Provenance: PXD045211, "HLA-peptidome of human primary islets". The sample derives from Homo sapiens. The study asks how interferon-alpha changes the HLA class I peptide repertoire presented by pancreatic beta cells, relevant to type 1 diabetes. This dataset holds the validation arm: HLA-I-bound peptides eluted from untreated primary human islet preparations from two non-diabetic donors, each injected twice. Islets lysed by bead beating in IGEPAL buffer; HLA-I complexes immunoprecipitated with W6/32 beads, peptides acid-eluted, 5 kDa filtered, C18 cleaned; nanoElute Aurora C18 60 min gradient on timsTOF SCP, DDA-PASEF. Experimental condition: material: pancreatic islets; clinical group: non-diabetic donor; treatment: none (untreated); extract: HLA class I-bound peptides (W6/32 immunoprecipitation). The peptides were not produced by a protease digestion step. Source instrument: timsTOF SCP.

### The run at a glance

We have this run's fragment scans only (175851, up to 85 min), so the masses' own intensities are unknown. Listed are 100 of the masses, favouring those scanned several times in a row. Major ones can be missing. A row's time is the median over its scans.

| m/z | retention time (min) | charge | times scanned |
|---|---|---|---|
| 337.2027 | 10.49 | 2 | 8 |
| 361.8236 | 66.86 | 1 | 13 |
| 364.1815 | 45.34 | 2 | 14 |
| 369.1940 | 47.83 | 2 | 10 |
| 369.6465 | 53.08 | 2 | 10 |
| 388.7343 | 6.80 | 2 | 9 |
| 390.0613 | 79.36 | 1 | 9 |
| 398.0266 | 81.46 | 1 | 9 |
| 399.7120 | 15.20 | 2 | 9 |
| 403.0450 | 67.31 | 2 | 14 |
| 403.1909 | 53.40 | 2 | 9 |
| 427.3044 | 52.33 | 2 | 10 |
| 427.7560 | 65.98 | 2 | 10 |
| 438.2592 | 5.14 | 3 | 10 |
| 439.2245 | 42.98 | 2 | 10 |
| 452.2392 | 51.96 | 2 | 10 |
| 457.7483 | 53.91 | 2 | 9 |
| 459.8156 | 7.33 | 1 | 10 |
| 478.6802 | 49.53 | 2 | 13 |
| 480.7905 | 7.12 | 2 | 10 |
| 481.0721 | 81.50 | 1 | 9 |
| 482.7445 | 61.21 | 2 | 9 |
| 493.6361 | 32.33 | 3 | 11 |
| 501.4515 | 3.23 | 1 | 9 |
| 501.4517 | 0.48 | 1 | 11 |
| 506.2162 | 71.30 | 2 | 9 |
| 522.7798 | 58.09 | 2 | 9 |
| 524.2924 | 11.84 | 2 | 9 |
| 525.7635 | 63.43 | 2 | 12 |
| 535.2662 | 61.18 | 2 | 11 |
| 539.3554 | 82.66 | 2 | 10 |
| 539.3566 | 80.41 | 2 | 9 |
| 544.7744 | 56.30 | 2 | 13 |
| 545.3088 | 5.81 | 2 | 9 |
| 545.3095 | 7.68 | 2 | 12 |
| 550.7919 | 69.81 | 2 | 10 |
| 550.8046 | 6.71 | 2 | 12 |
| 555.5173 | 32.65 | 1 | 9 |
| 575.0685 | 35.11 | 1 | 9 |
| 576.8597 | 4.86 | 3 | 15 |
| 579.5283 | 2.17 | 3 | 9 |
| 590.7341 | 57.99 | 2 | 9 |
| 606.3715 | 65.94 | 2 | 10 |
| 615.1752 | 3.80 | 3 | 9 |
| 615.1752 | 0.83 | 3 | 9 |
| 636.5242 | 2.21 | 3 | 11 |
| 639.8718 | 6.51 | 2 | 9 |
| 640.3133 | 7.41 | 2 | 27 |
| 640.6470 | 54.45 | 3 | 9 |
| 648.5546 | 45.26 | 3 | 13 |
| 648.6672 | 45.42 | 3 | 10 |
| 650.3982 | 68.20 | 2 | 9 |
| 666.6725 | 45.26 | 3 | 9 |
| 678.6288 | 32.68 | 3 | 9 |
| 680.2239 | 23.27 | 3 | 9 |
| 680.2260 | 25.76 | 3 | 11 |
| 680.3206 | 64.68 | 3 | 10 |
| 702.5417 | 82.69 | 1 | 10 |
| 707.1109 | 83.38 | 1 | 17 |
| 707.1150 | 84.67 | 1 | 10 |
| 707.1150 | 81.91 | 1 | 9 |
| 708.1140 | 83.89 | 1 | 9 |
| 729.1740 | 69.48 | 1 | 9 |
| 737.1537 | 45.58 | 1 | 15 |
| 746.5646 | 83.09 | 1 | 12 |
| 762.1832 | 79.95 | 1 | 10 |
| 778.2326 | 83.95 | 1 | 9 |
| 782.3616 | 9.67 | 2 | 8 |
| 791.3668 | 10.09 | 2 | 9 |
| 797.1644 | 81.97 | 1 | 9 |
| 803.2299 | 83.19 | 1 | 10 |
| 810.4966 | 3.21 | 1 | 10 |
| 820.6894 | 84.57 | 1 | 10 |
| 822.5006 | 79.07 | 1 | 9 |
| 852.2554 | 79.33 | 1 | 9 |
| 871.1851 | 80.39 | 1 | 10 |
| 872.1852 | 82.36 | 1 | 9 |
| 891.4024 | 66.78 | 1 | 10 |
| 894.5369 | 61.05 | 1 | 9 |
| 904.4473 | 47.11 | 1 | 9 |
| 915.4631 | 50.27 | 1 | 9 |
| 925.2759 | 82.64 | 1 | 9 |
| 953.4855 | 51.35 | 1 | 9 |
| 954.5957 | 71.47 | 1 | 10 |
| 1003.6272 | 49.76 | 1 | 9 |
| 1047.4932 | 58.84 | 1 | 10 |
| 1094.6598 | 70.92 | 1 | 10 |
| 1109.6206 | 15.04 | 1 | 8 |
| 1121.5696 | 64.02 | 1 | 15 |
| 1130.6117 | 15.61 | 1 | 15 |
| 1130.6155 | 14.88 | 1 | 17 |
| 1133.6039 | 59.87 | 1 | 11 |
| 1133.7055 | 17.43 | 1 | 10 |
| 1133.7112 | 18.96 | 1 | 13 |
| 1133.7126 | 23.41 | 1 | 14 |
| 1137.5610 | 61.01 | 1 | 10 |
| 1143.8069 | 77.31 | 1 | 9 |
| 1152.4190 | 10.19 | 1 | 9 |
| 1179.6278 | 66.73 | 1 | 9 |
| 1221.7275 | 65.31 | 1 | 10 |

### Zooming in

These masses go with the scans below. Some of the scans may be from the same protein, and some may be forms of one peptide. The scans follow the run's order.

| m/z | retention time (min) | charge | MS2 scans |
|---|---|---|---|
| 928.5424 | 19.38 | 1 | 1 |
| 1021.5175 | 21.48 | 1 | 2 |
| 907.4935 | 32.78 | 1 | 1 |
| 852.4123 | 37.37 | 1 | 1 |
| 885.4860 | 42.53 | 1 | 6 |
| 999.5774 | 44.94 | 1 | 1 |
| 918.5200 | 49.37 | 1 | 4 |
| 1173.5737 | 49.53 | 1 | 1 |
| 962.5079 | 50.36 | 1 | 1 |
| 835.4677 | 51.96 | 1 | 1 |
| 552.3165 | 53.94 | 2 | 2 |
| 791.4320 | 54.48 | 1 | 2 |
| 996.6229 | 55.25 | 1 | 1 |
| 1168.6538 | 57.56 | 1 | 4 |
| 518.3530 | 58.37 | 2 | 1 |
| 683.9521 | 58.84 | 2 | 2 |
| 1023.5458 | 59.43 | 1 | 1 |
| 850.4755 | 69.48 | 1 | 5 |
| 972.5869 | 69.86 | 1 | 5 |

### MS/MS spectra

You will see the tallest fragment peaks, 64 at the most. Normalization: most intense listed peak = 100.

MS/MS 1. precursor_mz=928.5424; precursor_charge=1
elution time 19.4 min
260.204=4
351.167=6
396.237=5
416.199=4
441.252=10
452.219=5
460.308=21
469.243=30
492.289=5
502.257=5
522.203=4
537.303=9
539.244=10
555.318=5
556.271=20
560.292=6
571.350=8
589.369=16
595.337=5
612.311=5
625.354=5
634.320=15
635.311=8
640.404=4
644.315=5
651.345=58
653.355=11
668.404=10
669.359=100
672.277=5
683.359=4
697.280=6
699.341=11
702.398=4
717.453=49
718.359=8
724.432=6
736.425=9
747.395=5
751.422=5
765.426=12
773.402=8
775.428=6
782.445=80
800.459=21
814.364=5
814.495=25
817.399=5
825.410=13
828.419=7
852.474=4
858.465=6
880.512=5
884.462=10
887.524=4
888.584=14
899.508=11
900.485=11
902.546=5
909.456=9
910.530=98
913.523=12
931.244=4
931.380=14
Putative IDs:
  NPKESILK (confidence 0.99)
From: Retinoblastoma-associated protein (RB1, P06400)
Ions assigned: y(2) (260.204), a(4) (441.252), b(4)-NH3 (452.219), y(4) (460.308), b(4) (469.243), b(5)-NH3 (539.244), int(PKESI) (555.318), b(5) (556.271), y(5)-H2O (571.350), y(5) (589.369), b(6)-H2O (651.345), int(PKESIL) (668.404), b(6) (669.359), y(6) (717.453), b(7)-NH3 (765.426), b(7) (782.445), y(7) (814.495), parent-H2O (910.530)

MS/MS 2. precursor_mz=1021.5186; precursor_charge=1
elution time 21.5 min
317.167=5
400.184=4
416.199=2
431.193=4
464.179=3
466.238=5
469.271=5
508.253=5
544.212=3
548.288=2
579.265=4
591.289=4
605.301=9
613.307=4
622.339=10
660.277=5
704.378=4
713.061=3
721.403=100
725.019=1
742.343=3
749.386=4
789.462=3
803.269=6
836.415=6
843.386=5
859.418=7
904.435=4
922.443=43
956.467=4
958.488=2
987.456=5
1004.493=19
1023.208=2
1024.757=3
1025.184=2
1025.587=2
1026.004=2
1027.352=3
Putative IDs:
  GQDVGRYQV (confidence 0.99)
From: Translocon-associated protein subunit delta (SSR4, P51571)
Ions assigned: b(4) (400.184), y(4)-NH3 (548.288), y(5)-NH3 (605.301), b(6) (613.307), y(5) (622.339), y(6)-NH3 (704.378), y(6) (721.403), y(7) (836.415), b(8) (904.435), parent-NH3 (1004.493)

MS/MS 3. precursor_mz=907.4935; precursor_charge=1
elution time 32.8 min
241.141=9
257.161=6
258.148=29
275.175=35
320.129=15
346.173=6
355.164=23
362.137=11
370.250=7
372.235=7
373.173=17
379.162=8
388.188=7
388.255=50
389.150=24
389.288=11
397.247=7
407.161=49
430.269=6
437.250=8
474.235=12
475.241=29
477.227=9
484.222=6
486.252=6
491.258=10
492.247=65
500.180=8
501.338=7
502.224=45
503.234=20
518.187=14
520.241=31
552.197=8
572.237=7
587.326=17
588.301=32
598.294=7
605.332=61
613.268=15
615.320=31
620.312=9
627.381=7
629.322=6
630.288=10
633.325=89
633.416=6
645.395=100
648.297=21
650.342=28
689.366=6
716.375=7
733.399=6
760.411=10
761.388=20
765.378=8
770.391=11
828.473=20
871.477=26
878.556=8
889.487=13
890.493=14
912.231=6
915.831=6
Putative IDs:
  FDGSLIQK (confidence 0.99)
From: Transcriptional regulator Kaiso (ZBTB33, Q86T24)
Ions assigned: y(2)-H2O (257.161), int(GSL) (258.148), y(2) (275.175), b(3) (320.129), y(3)-H2O (370.250), int(DGSL) (373.173), a(4) (379.162), y(3) (388.255), b(4)-H2O (389.150), b(4) (407.161), a(5) (492.247), y(4) (501.338), b(5)-H2O (502.224), b(5)-H2O isotope (503.234), b(5) (520.241), a(6) (605.332), b(6)-H2O (615.320), y(6)-H2O (627.381), b(6) (633.325), y(6) (645.395), a(7) (733.399), y(7) (760.411), b(7) (761.388), parent-H2O (889.487), parent-H2O isotope (890.493)

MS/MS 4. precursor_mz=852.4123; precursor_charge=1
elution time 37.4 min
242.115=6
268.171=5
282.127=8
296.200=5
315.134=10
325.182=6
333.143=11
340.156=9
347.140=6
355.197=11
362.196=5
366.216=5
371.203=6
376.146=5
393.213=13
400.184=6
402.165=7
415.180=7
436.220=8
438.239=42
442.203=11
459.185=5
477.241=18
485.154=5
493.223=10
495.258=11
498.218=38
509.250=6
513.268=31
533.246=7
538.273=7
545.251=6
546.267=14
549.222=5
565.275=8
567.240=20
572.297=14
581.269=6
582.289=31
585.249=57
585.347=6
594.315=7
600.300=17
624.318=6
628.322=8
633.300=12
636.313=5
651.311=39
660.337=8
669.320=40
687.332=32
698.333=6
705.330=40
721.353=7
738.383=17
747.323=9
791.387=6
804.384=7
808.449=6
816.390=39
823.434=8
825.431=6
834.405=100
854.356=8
Putative IDs:
  GPLSTGSSF (confidence 0.99)
From: 17S U2 SnRNP complex component HTATSF1 (HTATSF1, O43719)
Ions assigned: b(3) (268.171), int(STGS) (333.143), y(3) (340.156), b(4) (355.197), b(5)-H2O (438.239), b(6)-H2O (495.258), y(5) (498.218), b(6) (513.268), y(6)-H2O (567.240), a(7) (572.297), b(7)-H2O (582.289), y(6) (585.249), b(7) (600.300), b(8)-H2O (669.320), b(8) (687.332), y(7) (698.333), parent-H2O (834.405)

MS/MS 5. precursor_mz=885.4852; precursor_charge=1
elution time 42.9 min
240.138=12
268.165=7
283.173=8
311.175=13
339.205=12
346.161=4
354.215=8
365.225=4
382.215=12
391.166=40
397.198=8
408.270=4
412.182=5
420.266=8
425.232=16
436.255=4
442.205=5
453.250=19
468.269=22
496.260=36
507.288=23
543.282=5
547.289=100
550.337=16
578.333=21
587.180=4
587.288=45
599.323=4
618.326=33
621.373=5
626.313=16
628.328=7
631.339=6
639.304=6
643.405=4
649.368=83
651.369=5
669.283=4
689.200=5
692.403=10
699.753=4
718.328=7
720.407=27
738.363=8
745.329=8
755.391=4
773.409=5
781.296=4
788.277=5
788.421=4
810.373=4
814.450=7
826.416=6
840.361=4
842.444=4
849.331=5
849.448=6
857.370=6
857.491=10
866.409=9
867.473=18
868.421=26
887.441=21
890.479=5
Putative IDs:
  PALGPAAAAF (confidence 0.99)
From: Beta-2-syntrophin (SNTB2, Q13425)
Ions assigned: int(PAA) (240.138), int(LGP) (268.165), int(PAAA) (311.175), b(4) (339.205), int(PAAAA) (382.215), b(5) (436.255), b(6) (507.288), y(6) (547.289), a(7) (550.337), b(7) (578.333), a(8) (621.373), b(8) (649.368), a(9) (692.403), b(9) (720.407), y(9) (788.421), parent-H2O (867.473)

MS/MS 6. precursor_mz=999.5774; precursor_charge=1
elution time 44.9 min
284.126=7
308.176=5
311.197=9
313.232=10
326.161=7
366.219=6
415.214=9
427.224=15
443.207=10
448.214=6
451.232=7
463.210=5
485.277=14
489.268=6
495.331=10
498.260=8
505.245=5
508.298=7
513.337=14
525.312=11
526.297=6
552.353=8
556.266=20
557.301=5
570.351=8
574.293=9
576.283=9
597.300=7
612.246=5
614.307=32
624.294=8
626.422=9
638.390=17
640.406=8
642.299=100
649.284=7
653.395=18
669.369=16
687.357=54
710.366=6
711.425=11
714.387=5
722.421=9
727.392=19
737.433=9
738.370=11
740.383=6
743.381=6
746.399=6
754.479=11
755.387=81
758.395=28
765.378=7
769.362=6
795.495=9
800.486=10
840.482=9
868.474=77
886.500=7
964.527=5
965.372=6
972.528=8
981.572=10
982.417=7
Putative IDs:
  AQFTGHIIL (confidence 0.99)
From: Selenoprotein N (SELENON, Q9NZV5)
Ions assigned: int(GHI) (308.176), int(FTGH) (443.207), b(4) (448.214), y(4) (495.331), b(5) (505.245), y(5) (552.353), a(6) (614.307), b(6)-H2O (624.294), b(6) (642.299), y(6) (653.395), a(7) (727.392), b(7)-NH3 (738.370), b(7) (755.387), y(7) (800.486), a(8) (840.482), b(8) (868.474), parent-H2O (981.572)

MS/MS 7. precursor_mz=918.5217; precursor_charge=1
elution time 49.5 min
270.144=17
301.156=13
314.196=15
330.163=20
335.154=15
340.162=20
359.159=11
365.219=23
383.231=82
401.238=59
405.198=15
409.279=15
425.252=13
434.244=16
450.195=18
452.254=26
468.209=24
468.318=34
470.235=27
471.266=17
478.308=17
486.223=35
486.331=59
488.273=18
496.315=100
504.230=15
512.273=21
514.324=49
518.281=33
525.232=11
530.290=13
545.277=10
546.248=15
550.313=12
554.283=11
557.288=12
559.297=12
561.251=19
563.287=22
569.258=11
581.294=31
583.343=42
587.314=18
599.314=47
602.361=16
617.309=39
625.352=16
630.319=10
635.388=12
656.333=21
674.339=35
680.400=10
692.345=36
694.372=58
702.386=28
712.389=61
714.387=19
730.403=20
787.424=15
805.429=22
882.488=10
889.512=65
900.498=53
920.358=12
Putative IDs:
  ILSSISEGL (confidence 0.98)
From: Exportin-7 (XPO7, Q9UIA9)
Ions assigned: int(ISE) (330.163), b(4)-H2O (383.231), b(4) (401.238), y(4) (405.198), a(5) (486.331), b(5)-H2O (496.315), b(5) (514.324), y(5) (518.281), b(6)-H2O (583.343), y(7)-H2O (674.339), y(7) (692.345), b(7)-H2O (712.389), b(7) (730.403), b(8) (787.424), y(8) (805.429), parent-H2O (900.498)

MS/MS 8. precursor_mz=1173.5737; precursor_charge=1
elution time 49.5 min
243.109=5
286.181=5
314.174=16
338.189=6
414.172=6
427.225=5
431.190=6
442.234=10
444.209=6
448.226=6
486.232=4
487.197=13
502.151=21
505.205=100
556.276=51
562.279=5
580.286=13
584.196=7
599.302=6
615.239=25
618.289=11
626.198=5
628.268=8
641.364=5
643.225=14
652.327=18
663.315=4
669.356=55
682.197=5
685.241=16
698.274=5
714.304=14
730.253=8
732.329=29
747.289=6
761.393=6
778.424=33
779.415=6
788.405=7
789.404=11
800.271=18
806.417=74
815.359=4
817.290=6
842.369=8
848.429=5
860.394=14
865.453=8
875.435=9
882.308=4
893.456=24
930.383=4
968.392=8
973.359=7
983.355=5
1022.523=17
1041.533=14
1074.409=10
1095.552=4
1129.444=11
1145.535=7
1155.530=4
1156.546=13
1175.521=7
Putative IDs:
  [Acetyl]-SAIQNLHSFD (confidence 0.99)
From: Eukaryotic translation initiation factor 1 (EIF1, P41567)
Ions assigned: int(QN) (243.109), a(3) (286.181), b(3) (314.174), int(LHS) (338.189), int(AIQN) (427.225), b(4) (442.234), y(4)-H2O (487.197), y(4) (505.205), b(5) (556.276), y(5) (618.289), a(6) (641.364), b(6)-NH3 (652.327), b(6) (669.356), y(6) (732.329), a(7) (778.424), a(7) isotope (779.415), b(7)-H2O (788.405), b(7)-NH3 (789.404), b(7) (806.417), y(7)-H2O (842.369), y(7) (860.394), a(8) (865.453), b(8)-H2O (875.435), b(8) (893.456), b(9)-H2O (1022.523), parent-H2O (1155.530), parent-NH3 (1156.546)

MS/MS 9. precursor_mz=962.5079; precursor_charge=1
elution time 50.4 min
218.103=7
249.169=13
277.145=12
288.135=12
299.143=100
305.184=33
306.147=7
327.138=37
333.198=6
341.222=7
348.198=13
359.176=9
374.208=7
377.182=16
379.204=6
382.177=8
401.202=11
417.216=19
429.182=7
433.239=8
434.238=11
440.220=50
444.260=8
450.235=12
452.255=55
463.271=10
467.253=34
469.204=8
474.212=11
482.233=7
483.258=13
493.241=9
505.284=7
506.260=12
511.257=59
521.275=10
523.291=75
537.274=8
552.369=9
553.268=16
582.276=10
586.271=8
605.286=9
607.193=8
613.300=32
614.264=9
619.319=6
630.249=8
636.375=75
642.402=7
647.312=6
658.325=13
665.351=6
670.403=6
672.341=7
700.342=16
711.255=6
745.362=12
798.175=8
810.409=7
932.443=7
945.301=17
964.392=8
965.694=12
Putative IDs:
  YYLAFSAK (confidence 0.99)
From: Translocon-associated protein subunit delta (SSR4, P51571)
Ions assigned: int(AFS-H2O) (288.135), a(2) (299.143), y(3) (305.184), int(AFS) (306.147), b(2) (327.138), int(YLA) (348.198), int(AFSA) (377.182), y(4)-H2O (434.238), b(3) (440.220), y(4) (452.255), a(4) (483.258), b(4)-H2O (493.241), y(5)-H2O (505.284), y(5)-NH3 (506.260), b(4) (511.257), y(5) (523.291), y(6) (636.375), b(5) (658.325), b(6) (745.362)

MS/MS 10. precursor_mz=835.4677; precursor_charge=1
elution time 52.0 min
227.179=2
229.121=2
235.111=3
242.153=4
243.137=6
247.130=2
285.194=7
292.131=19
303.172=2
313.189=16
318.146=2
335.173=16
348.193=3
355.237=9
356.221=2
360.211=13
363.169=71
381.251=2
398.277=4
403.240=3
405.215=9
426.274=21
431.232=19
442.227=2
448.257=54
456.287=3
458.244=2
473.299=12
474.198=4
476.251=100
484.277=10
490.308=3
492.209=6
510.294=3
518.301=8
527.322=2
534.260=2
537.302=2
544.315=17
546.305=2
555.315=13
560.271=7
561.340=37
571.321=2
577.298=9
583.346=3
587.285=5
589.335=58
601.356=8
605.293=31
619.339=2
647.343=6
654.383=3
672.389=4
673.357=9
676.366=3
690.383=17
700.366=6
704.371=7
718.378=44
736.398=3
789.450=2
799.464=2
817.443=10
Putative IDs:
  YAGAILEV (confidence 0.95)
From: Selenoprotein F (SELENOF, O60613)
Ions assigned: int(IL) (227.179), y(2)-H2O (229.121), b(2) (235.111), int(GAI) (242.153), int(LE) (243.137), y(2) (247.130), b(3) (292.131), int(AGAI) (313.189), a(4) (335.173), int(GAIL) (355.237), int(ILE) (356.221), y(3) (360.211), b(4) (363.169), a(5) (448.257), b(5)-H2O (458.244), y(4) (473.299), b(5) (476.251), a(6) (561.340), b(6)-H2O (571.321), y(6)-H2O (583.346), b(6) (589.335), y(6) (601.356), y(7)-H2O (654.383), y(7) (672.389), a(7) (690.383), b(7)-H2O (700.366), b(7) (718.378), parent-H2O (817.443)

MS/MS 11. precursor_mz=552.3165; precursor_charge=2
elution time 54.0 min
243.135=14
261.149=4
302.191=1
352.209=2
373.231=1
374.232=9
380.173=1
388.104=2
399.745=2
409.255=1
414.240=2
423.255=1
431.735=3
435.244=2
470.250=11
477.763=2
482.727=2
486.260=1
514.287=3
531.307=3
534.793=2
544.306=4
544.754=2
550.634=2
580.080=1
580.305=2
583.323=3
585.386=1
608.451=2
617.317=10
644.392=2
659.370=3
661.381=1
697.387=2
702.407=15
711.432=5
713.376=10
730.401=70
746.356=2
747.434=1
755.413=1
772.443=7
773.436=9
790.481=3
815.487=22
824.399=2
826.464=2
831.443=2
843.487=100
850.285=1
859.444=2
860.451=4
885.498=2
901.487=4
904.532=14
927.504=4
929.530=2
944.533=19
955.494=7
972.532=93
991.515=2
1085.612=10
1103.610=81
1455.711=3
Putative IDs:
  AQNRFLLEL (confidence 0.99)
From: Ribonuclease inhibitor (RNH1, P13489)
Ions assigned: y(2)-H2O (243.135), y(2) (261.149), y(3) (374.232), b(4) (470.250), b(8)-H2O++ (477.763), int(NRFL) (531.307), b(5) (617.317), a(6) (702.407), b(6)-NH3 (713.376), b(6) (730.401), y(6) (790.481), a(7) (815.487), b(7)-NH3 (826.464), b(7) (843.487), y(7) (904.532), a(8) (944.533), b(8)-NH3 (955.494), b(8) (972.532)

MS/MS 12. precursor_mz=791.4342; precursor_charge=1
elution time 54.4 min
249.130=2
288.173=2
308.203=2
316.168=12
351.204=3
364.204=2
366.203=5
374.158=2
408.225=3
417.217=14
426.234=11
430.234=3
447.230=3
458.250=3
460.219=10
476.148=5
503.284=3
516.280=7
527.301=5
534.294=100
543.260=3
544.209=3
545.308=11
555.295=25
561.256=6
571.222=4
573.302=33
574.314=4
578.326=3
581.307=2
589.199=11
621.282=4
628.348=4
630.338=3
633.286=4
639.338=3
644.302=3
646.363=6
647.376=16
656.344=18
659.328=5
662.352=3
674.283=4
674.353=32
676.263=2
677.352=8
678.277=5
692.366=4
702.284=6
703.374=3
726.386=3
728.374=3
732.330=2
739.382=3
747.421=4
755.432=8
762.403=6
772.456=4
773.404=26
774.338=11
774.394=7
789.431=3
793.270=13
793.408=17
Putative IDs:
  GSLPAFTV (confidence 0.98)
From: Endothelial PAS domain-containing protein 1 (EPAS1, Q99814)
Ions assigned: int(PAF) (316.168), y(3) (366.203), b(5)-H2O (408.225), int(PAFT) (417.217), b(5) (426.234), y(5)-H2O (516.280), y(5) (534.294), a(6) (545.308), b(6)-H2O (555.295), b(6) (573.302), b(6) isotope (574.314), a(7) (646.363), y(6) (647.376), b(7)-H2O (656.344), b(7) (674.353), parent-NH3 (774.394)

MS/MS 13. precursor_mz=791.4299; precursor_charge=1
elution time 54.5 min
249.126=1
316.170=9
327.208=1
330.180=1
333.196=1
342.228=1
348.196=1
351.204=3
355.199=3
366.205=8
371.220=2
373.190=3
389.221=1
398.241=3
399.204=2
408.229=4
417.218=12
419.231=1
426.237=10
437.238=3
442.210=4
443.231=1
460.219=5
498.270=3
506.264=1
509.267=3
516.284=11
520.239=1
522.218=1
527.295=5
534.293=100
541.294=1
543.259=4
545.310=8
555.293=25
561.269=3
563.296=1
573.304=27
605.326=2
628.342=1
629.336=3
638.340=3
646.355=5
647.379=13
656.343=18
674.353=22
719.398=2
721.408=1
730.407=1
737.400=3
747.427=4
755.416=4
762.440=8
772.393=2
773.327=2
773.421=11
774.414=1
Same precursor as scan 12 and at about the same time. Shared peaks include scan 12's b(5), b(6), b(7), y(3), y(5) and y(6).
Putative IDs:
  GSLPAFTV (confidence 0.98)
From: Endothelial PAS domain-containing protein 1 (EPAS1, Q99814)
Ions assigned: int(FT) (249.126), int(PAF) (316.170), a(4) (327.208), y(3)-H2O (348.196), b(4) (355.199), y(3) (366.205), a(5) (398.241), b(5)-H2O (408.229), int(PAFT) (417.218), y(4)-H2O (419.231), b(5) (426.237), y(4) (437.238), y(5)-H2O (516.284), y(5) (534.293), a(6) (545.310), b(6)-H2O (555.293), b(6) (573.304), a(7) (646.355), y(6) (647.379), b(7)-H2O (656.343), b(7) (674.353), parent-H2O (773.421), parent-NH3 (774.414)

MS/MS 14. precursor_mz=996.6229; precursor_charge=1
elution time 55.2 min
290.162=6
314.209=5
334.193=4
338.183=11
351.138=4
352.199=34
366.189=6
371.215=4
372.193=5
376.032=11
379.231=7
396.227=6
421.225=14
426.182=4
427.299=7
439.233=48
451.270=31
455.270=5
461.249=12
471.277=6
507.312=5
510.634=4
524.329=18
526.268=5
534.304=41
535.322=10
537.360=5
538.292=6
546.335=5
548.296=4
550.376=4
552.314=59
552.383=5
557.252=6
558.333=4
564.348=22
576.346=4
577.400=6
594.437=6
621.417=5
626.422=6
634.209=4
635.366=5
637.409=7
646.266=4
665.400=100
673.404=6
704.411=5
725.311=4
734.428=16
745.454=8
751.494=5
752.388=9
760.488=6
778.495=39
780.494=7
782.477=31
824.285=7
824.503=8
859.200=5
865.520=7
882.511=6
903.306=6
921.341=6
Putative IDs:
  TLHSIIISL (confidence 0.99)
From: Protein fem-1 homolog B (FEM1B, Q9UK73)
Ions assigned: y(3)-H2O (314.209), int(LHS) (338.183), b(3) (352.199), b(4)-H2O (421.225), y(4)-H2O (427.299), b(4) (439.233), int(LHSI) (451.270), a(5) (524.329), b(5)-H2O (534.304), b(5) (552.314), a(6) (637.409), b(6) (665.400), b(7)-H2O (760.488), b(7) (778.495), y(7) (782.477), b(8) (865.520)

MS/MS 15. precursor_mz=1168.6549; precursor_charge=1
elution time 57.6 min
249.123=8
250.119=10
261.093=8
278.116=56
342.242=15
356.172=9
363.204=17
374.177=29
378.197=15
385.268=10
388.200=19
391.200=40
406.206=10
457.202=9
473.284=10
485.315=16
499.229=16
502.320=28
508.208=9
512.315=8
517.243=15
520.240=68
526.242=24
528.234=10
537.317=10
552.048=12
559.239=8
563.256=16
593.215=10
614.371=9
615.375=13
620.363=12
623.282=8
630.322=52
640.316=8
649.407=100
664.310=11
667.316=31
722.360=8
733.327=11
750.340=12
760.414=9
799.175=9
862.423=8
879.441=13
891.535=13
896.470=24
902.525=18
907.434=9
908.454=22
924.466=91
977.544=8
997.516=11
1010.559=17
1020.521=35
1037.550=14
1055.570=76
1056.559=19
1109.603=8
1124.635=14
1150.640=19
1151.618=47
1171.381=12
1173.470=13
Putative IDs:
  NYIEFTRIL (confidence 0.99)
From: Myosin regulatory light chain 12A (MYL12A, P19105) (or a close relative)
Ions assigned: int(FT) (249.123), a(2) (250.119), b(2) (278.116), a(3) (363.204), b(3) (391.200), int(YIE) (406.206), y(4)-NH3 (485.315), b(4) (520.240), y(5) (649.407), b(5) (667.316), b(6)-H2O (750.340), y(7) (891.535), a(7) (896.470), b(7)-NH3 (907.434), b(7) (924.466), b(8)-NH3 (1020.521), b(8) (1037.550), parent-H2O (1150.640), parent-NH3 (1151.618)

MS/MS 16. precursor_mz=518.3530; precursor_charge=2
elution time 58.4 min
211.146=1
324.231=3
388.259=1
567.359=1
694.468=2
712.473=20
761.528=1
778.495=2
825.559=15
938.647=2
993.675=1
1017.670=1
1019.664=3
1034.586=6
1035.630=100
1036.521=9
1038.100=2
Putative IDs:
  PLLPKVLQK (confidence 0.99)
From: E3 SUMO-protein ligase ZBED1 (ZBED1, O96006)
Ions assigned: b(2) (211.146), b(3) (324.231), y(3) (388.259), y(6) (712.473), b(7) (761.528), y(7) (825.559), y(8) (938.647)

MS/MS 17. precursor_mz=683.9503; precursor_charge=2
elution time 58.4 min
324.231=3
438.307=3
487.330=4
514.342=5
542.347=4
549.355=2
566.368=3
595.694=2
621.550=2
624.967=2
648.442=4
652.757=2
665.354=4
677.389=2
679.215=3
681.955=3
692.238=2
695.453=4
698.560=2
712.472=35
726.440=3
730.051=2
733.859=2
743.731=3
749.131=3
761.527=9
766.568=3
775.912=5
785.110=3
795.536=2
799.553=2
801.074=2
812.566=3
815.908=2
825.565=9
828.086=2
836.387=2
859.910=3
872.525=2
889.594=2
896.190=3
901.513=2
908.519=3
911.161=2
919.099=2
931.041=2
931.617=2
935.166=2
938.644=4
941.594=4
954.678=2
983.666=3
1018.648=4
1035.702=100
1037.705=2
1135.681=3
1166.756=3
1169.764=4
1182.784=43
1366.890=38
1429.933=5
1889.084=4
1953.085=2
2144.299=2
Against scan 16, the neutral mass is about 331.19 Da heavier. Recurring here: scan 16's y(6), y(7) and y(8). Shifted by that mass: that scan's b(2) to 542.347 (b(5) here).
Putative IDs:
  ALFPLLPKVLQK (confidence 0.99)
From: E3 SUMO-protein ligase ZBED1 (ZBED1, O96006)
Ions assigned: int(PLL) (324.231), int(LPKV) (438.307), y(4) (487.330), a(5) (514.342), b(5) (542.347), int(PKVLQ) (566.368), y(11)++ (648.442), y(6)-NH3 (695.453), y(6) (712.472), y(7) (825.565), y(8) (938.644), y(9)-NH3 (1018.648), y(9) (1035.702), y(10) (1182.784), parent (1366.890)

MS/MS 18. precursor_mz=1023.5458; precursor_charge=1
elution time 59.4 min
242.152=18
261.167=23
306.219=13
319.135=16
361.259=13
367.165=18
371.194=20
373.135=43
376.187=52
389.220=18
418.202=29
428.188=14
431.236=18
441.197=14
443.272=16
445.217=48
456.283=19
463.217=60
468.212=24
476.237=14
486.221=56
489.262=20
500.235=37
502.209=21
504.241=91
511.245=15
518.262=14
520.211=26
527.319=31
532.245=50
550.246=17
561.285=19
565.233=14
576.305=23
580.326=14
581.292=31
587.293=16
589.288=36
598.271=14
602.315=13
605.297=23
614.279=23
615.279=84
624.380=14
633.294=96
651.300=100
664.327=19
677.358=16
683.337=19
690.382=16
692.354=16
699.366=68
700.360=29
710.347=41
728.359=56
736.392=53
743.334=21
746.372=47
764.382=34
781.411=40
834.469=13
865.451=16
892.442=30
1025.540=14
Putative IDs:
  FLDSSTLQL (confidence 0.99)
From: Exportin-7 (XPO7, Q9UIA9)
Ions assigned: y(2)-H2O (242.152), b(3) (376.187), y(4)-H2O (456.283), b(4) (463.217), b(5)-H2O (532.245), b(5) (550.246), b(6)-H2O (633.294), b(6) (651.300), a(7) (736.392), b(7)-H2O (746.372), b(7) (764.382), b(8) (892.442)

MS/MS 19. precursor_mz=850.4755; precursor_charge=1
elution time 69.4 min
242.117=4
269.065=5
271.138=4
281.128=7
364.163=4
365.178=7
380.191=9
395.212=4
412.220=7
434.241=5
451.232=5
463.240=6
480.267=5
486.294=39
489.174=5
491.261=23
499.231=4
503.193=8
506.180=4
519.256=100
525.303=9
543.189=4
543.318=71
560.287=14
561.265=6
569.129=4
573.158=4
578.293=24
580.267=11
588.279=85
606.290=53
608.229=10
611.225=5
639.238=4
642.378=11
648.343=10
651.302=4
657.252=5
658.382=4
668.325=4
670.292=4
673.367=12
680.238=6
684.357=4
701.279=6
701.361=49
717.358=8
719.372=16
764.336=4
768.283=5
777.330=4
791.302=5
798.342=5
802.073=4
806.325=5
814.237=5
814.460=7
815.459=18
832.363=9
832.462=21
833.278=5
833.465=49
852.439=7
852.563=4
Putative IDs:
  [Gln->pyro-Glu]-QPVGPGSLL (confidence 0.99)
From: A-type voltage-gated potassium channel KCND1 (KCND1, Q9NSA2)
Ions assigned: int(PGS) (242.117), b(4) (365.178), y(5) (486.294), a(6) (491.261), b(6) (519.256), y(6)-H2O (525.303), y(6) (543.318), a(7) (578.293), b(7)-H2O (588.279), b(7) (606.290), y(7) (642.378), b(8)-H2O (701.361), b(8) (719.372), parent-H2O (832.462)

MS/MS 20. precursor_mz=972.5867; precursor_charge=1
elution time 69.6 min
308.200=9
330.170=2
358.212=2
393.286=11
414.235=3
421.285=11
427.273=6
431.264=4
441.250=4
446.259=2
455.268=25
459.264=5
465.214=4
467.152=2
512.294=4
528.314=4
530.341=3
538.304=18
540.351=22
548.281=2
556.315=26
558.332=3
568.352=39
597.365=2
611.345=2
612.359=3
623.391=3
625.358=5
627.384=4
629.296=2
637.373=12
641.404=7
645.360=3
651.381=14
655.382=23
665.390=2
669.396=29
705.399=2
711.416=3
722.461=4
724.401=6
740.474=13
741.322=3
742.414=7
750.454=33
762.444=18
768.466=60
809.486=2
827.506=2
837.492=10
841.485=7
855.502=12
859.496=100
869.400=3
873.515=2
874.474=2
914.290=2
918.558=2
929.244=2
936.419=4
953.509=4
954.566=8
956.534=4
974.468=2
Putative IDs:
  IPPLFTVSV (confidence 0.99)
From: Translocon-associated protein subunit delta (SSR4, P51571)
Ions assigned: b(3) (308.200), int(PLF) (358.212), a(4) (393.286), b(4) (421.285), int(PPLF) (455.268), int(PLFT) (459.264), a(5) (540.351), int(PPLFT) (556.315), int(PLFTV) (558.332), b(5) (568.352), a(6) (641.404), int(PLFTVS) (645.360), int(PPLFTV) (655.382), y(6) (665.390), b(6) (669.396), a(7) (740.474), b(7)-H2O (750.454), y(7) (762.444), b(7) (768.466), a(8) (827.506), b(8)-H2O (837.492), y(8)-H2O (841.485), b(8) (855.502), y(8) (859.496), parent-H2O (954.566)

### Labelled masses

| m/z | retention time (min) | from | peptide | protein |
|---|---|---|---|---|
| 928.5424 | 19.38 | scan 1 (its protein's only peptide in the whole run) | NPKESILK | RB1 (rests on one peptide) |
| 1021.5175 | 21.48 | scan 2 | GQDVGRYQV | SSR4 |
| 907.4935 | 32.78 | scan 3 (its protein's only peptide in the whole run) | FDGSLIQK | ZBTB33 (rests on one peptide) |
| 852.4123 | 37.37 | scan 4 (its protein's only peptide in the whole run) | GPLSTGSSF | HTATSF1 (rests on one peptide) |
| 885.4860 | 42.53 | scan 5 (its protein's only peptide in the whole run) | PALGPAAAAF | SNTB2 (rests on one peptide) |
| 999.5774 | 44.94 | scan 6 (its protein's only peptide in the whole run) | AQFTGHIIL | SELENON (rests on one peptide) |
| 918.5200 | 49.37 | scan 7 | ILSSISEGL | XPO7 |
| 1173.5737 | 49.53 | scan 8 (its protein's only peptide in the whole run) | [Acetyl]-SAIQNLHSFD | EIF1 (rests on one peptide) |
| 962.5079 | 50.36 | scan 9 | YYLAFSAK | SSR4 |
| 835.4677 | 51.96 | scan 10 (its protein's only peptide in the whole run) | YAGAILEV | SELENOF (rests on one peptide) |
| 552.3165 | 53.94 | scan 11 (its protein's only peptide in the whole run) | AQNRFLLEL | RNH1 (rests on one peptide) |
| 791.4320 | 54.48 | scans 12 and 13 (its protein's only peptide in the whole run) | GSLPAFTV | EPAS1 (rests on one peptide) |
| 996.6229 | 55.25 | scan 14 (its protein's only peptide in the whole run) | TLHSIIISL | FEM1B (rests on one peptide) |
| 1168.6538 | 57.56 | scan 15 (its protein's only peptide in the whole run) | NYIEFTRIL | MYL12A (or a close relative) (rests on one peptide) |
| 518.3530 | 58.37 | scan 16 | PLLPKVLQK | ZBED1 |
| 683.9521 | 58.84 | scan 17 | ALFPLLPKVLQK | ZBED1 |
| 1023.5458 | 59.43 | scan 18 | FLDSSTLQL | XPO7 |
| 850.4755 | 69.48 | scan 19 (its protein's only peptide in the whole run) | [Gln->pyro-Glu]-QPVGPGSLL | KCND1 (rests on one peptide) |
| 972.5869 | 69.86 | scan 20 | IPPLFTVSV | SSR4 |

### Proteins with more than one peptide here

- Scans 2, 9 and 20: 3 peptides of Translocon-associated protein subunit delta (SSR4, P51571). These scans cover residues 80-88, 128-136 and 161-168 of its 173 residues.
- Scans 7 and 18: 2 peptides of Exportin-7 (XPO7, Q9UIA9). These scans cover residues 256-264 and 916-924 of its 1087 residues.
- Scans 16 and 17: 2 peptides of E3 SUMO-protein ligase ZBED1 (ZBED1, O96006). These scans cover residues 596-607 of its 694 residues.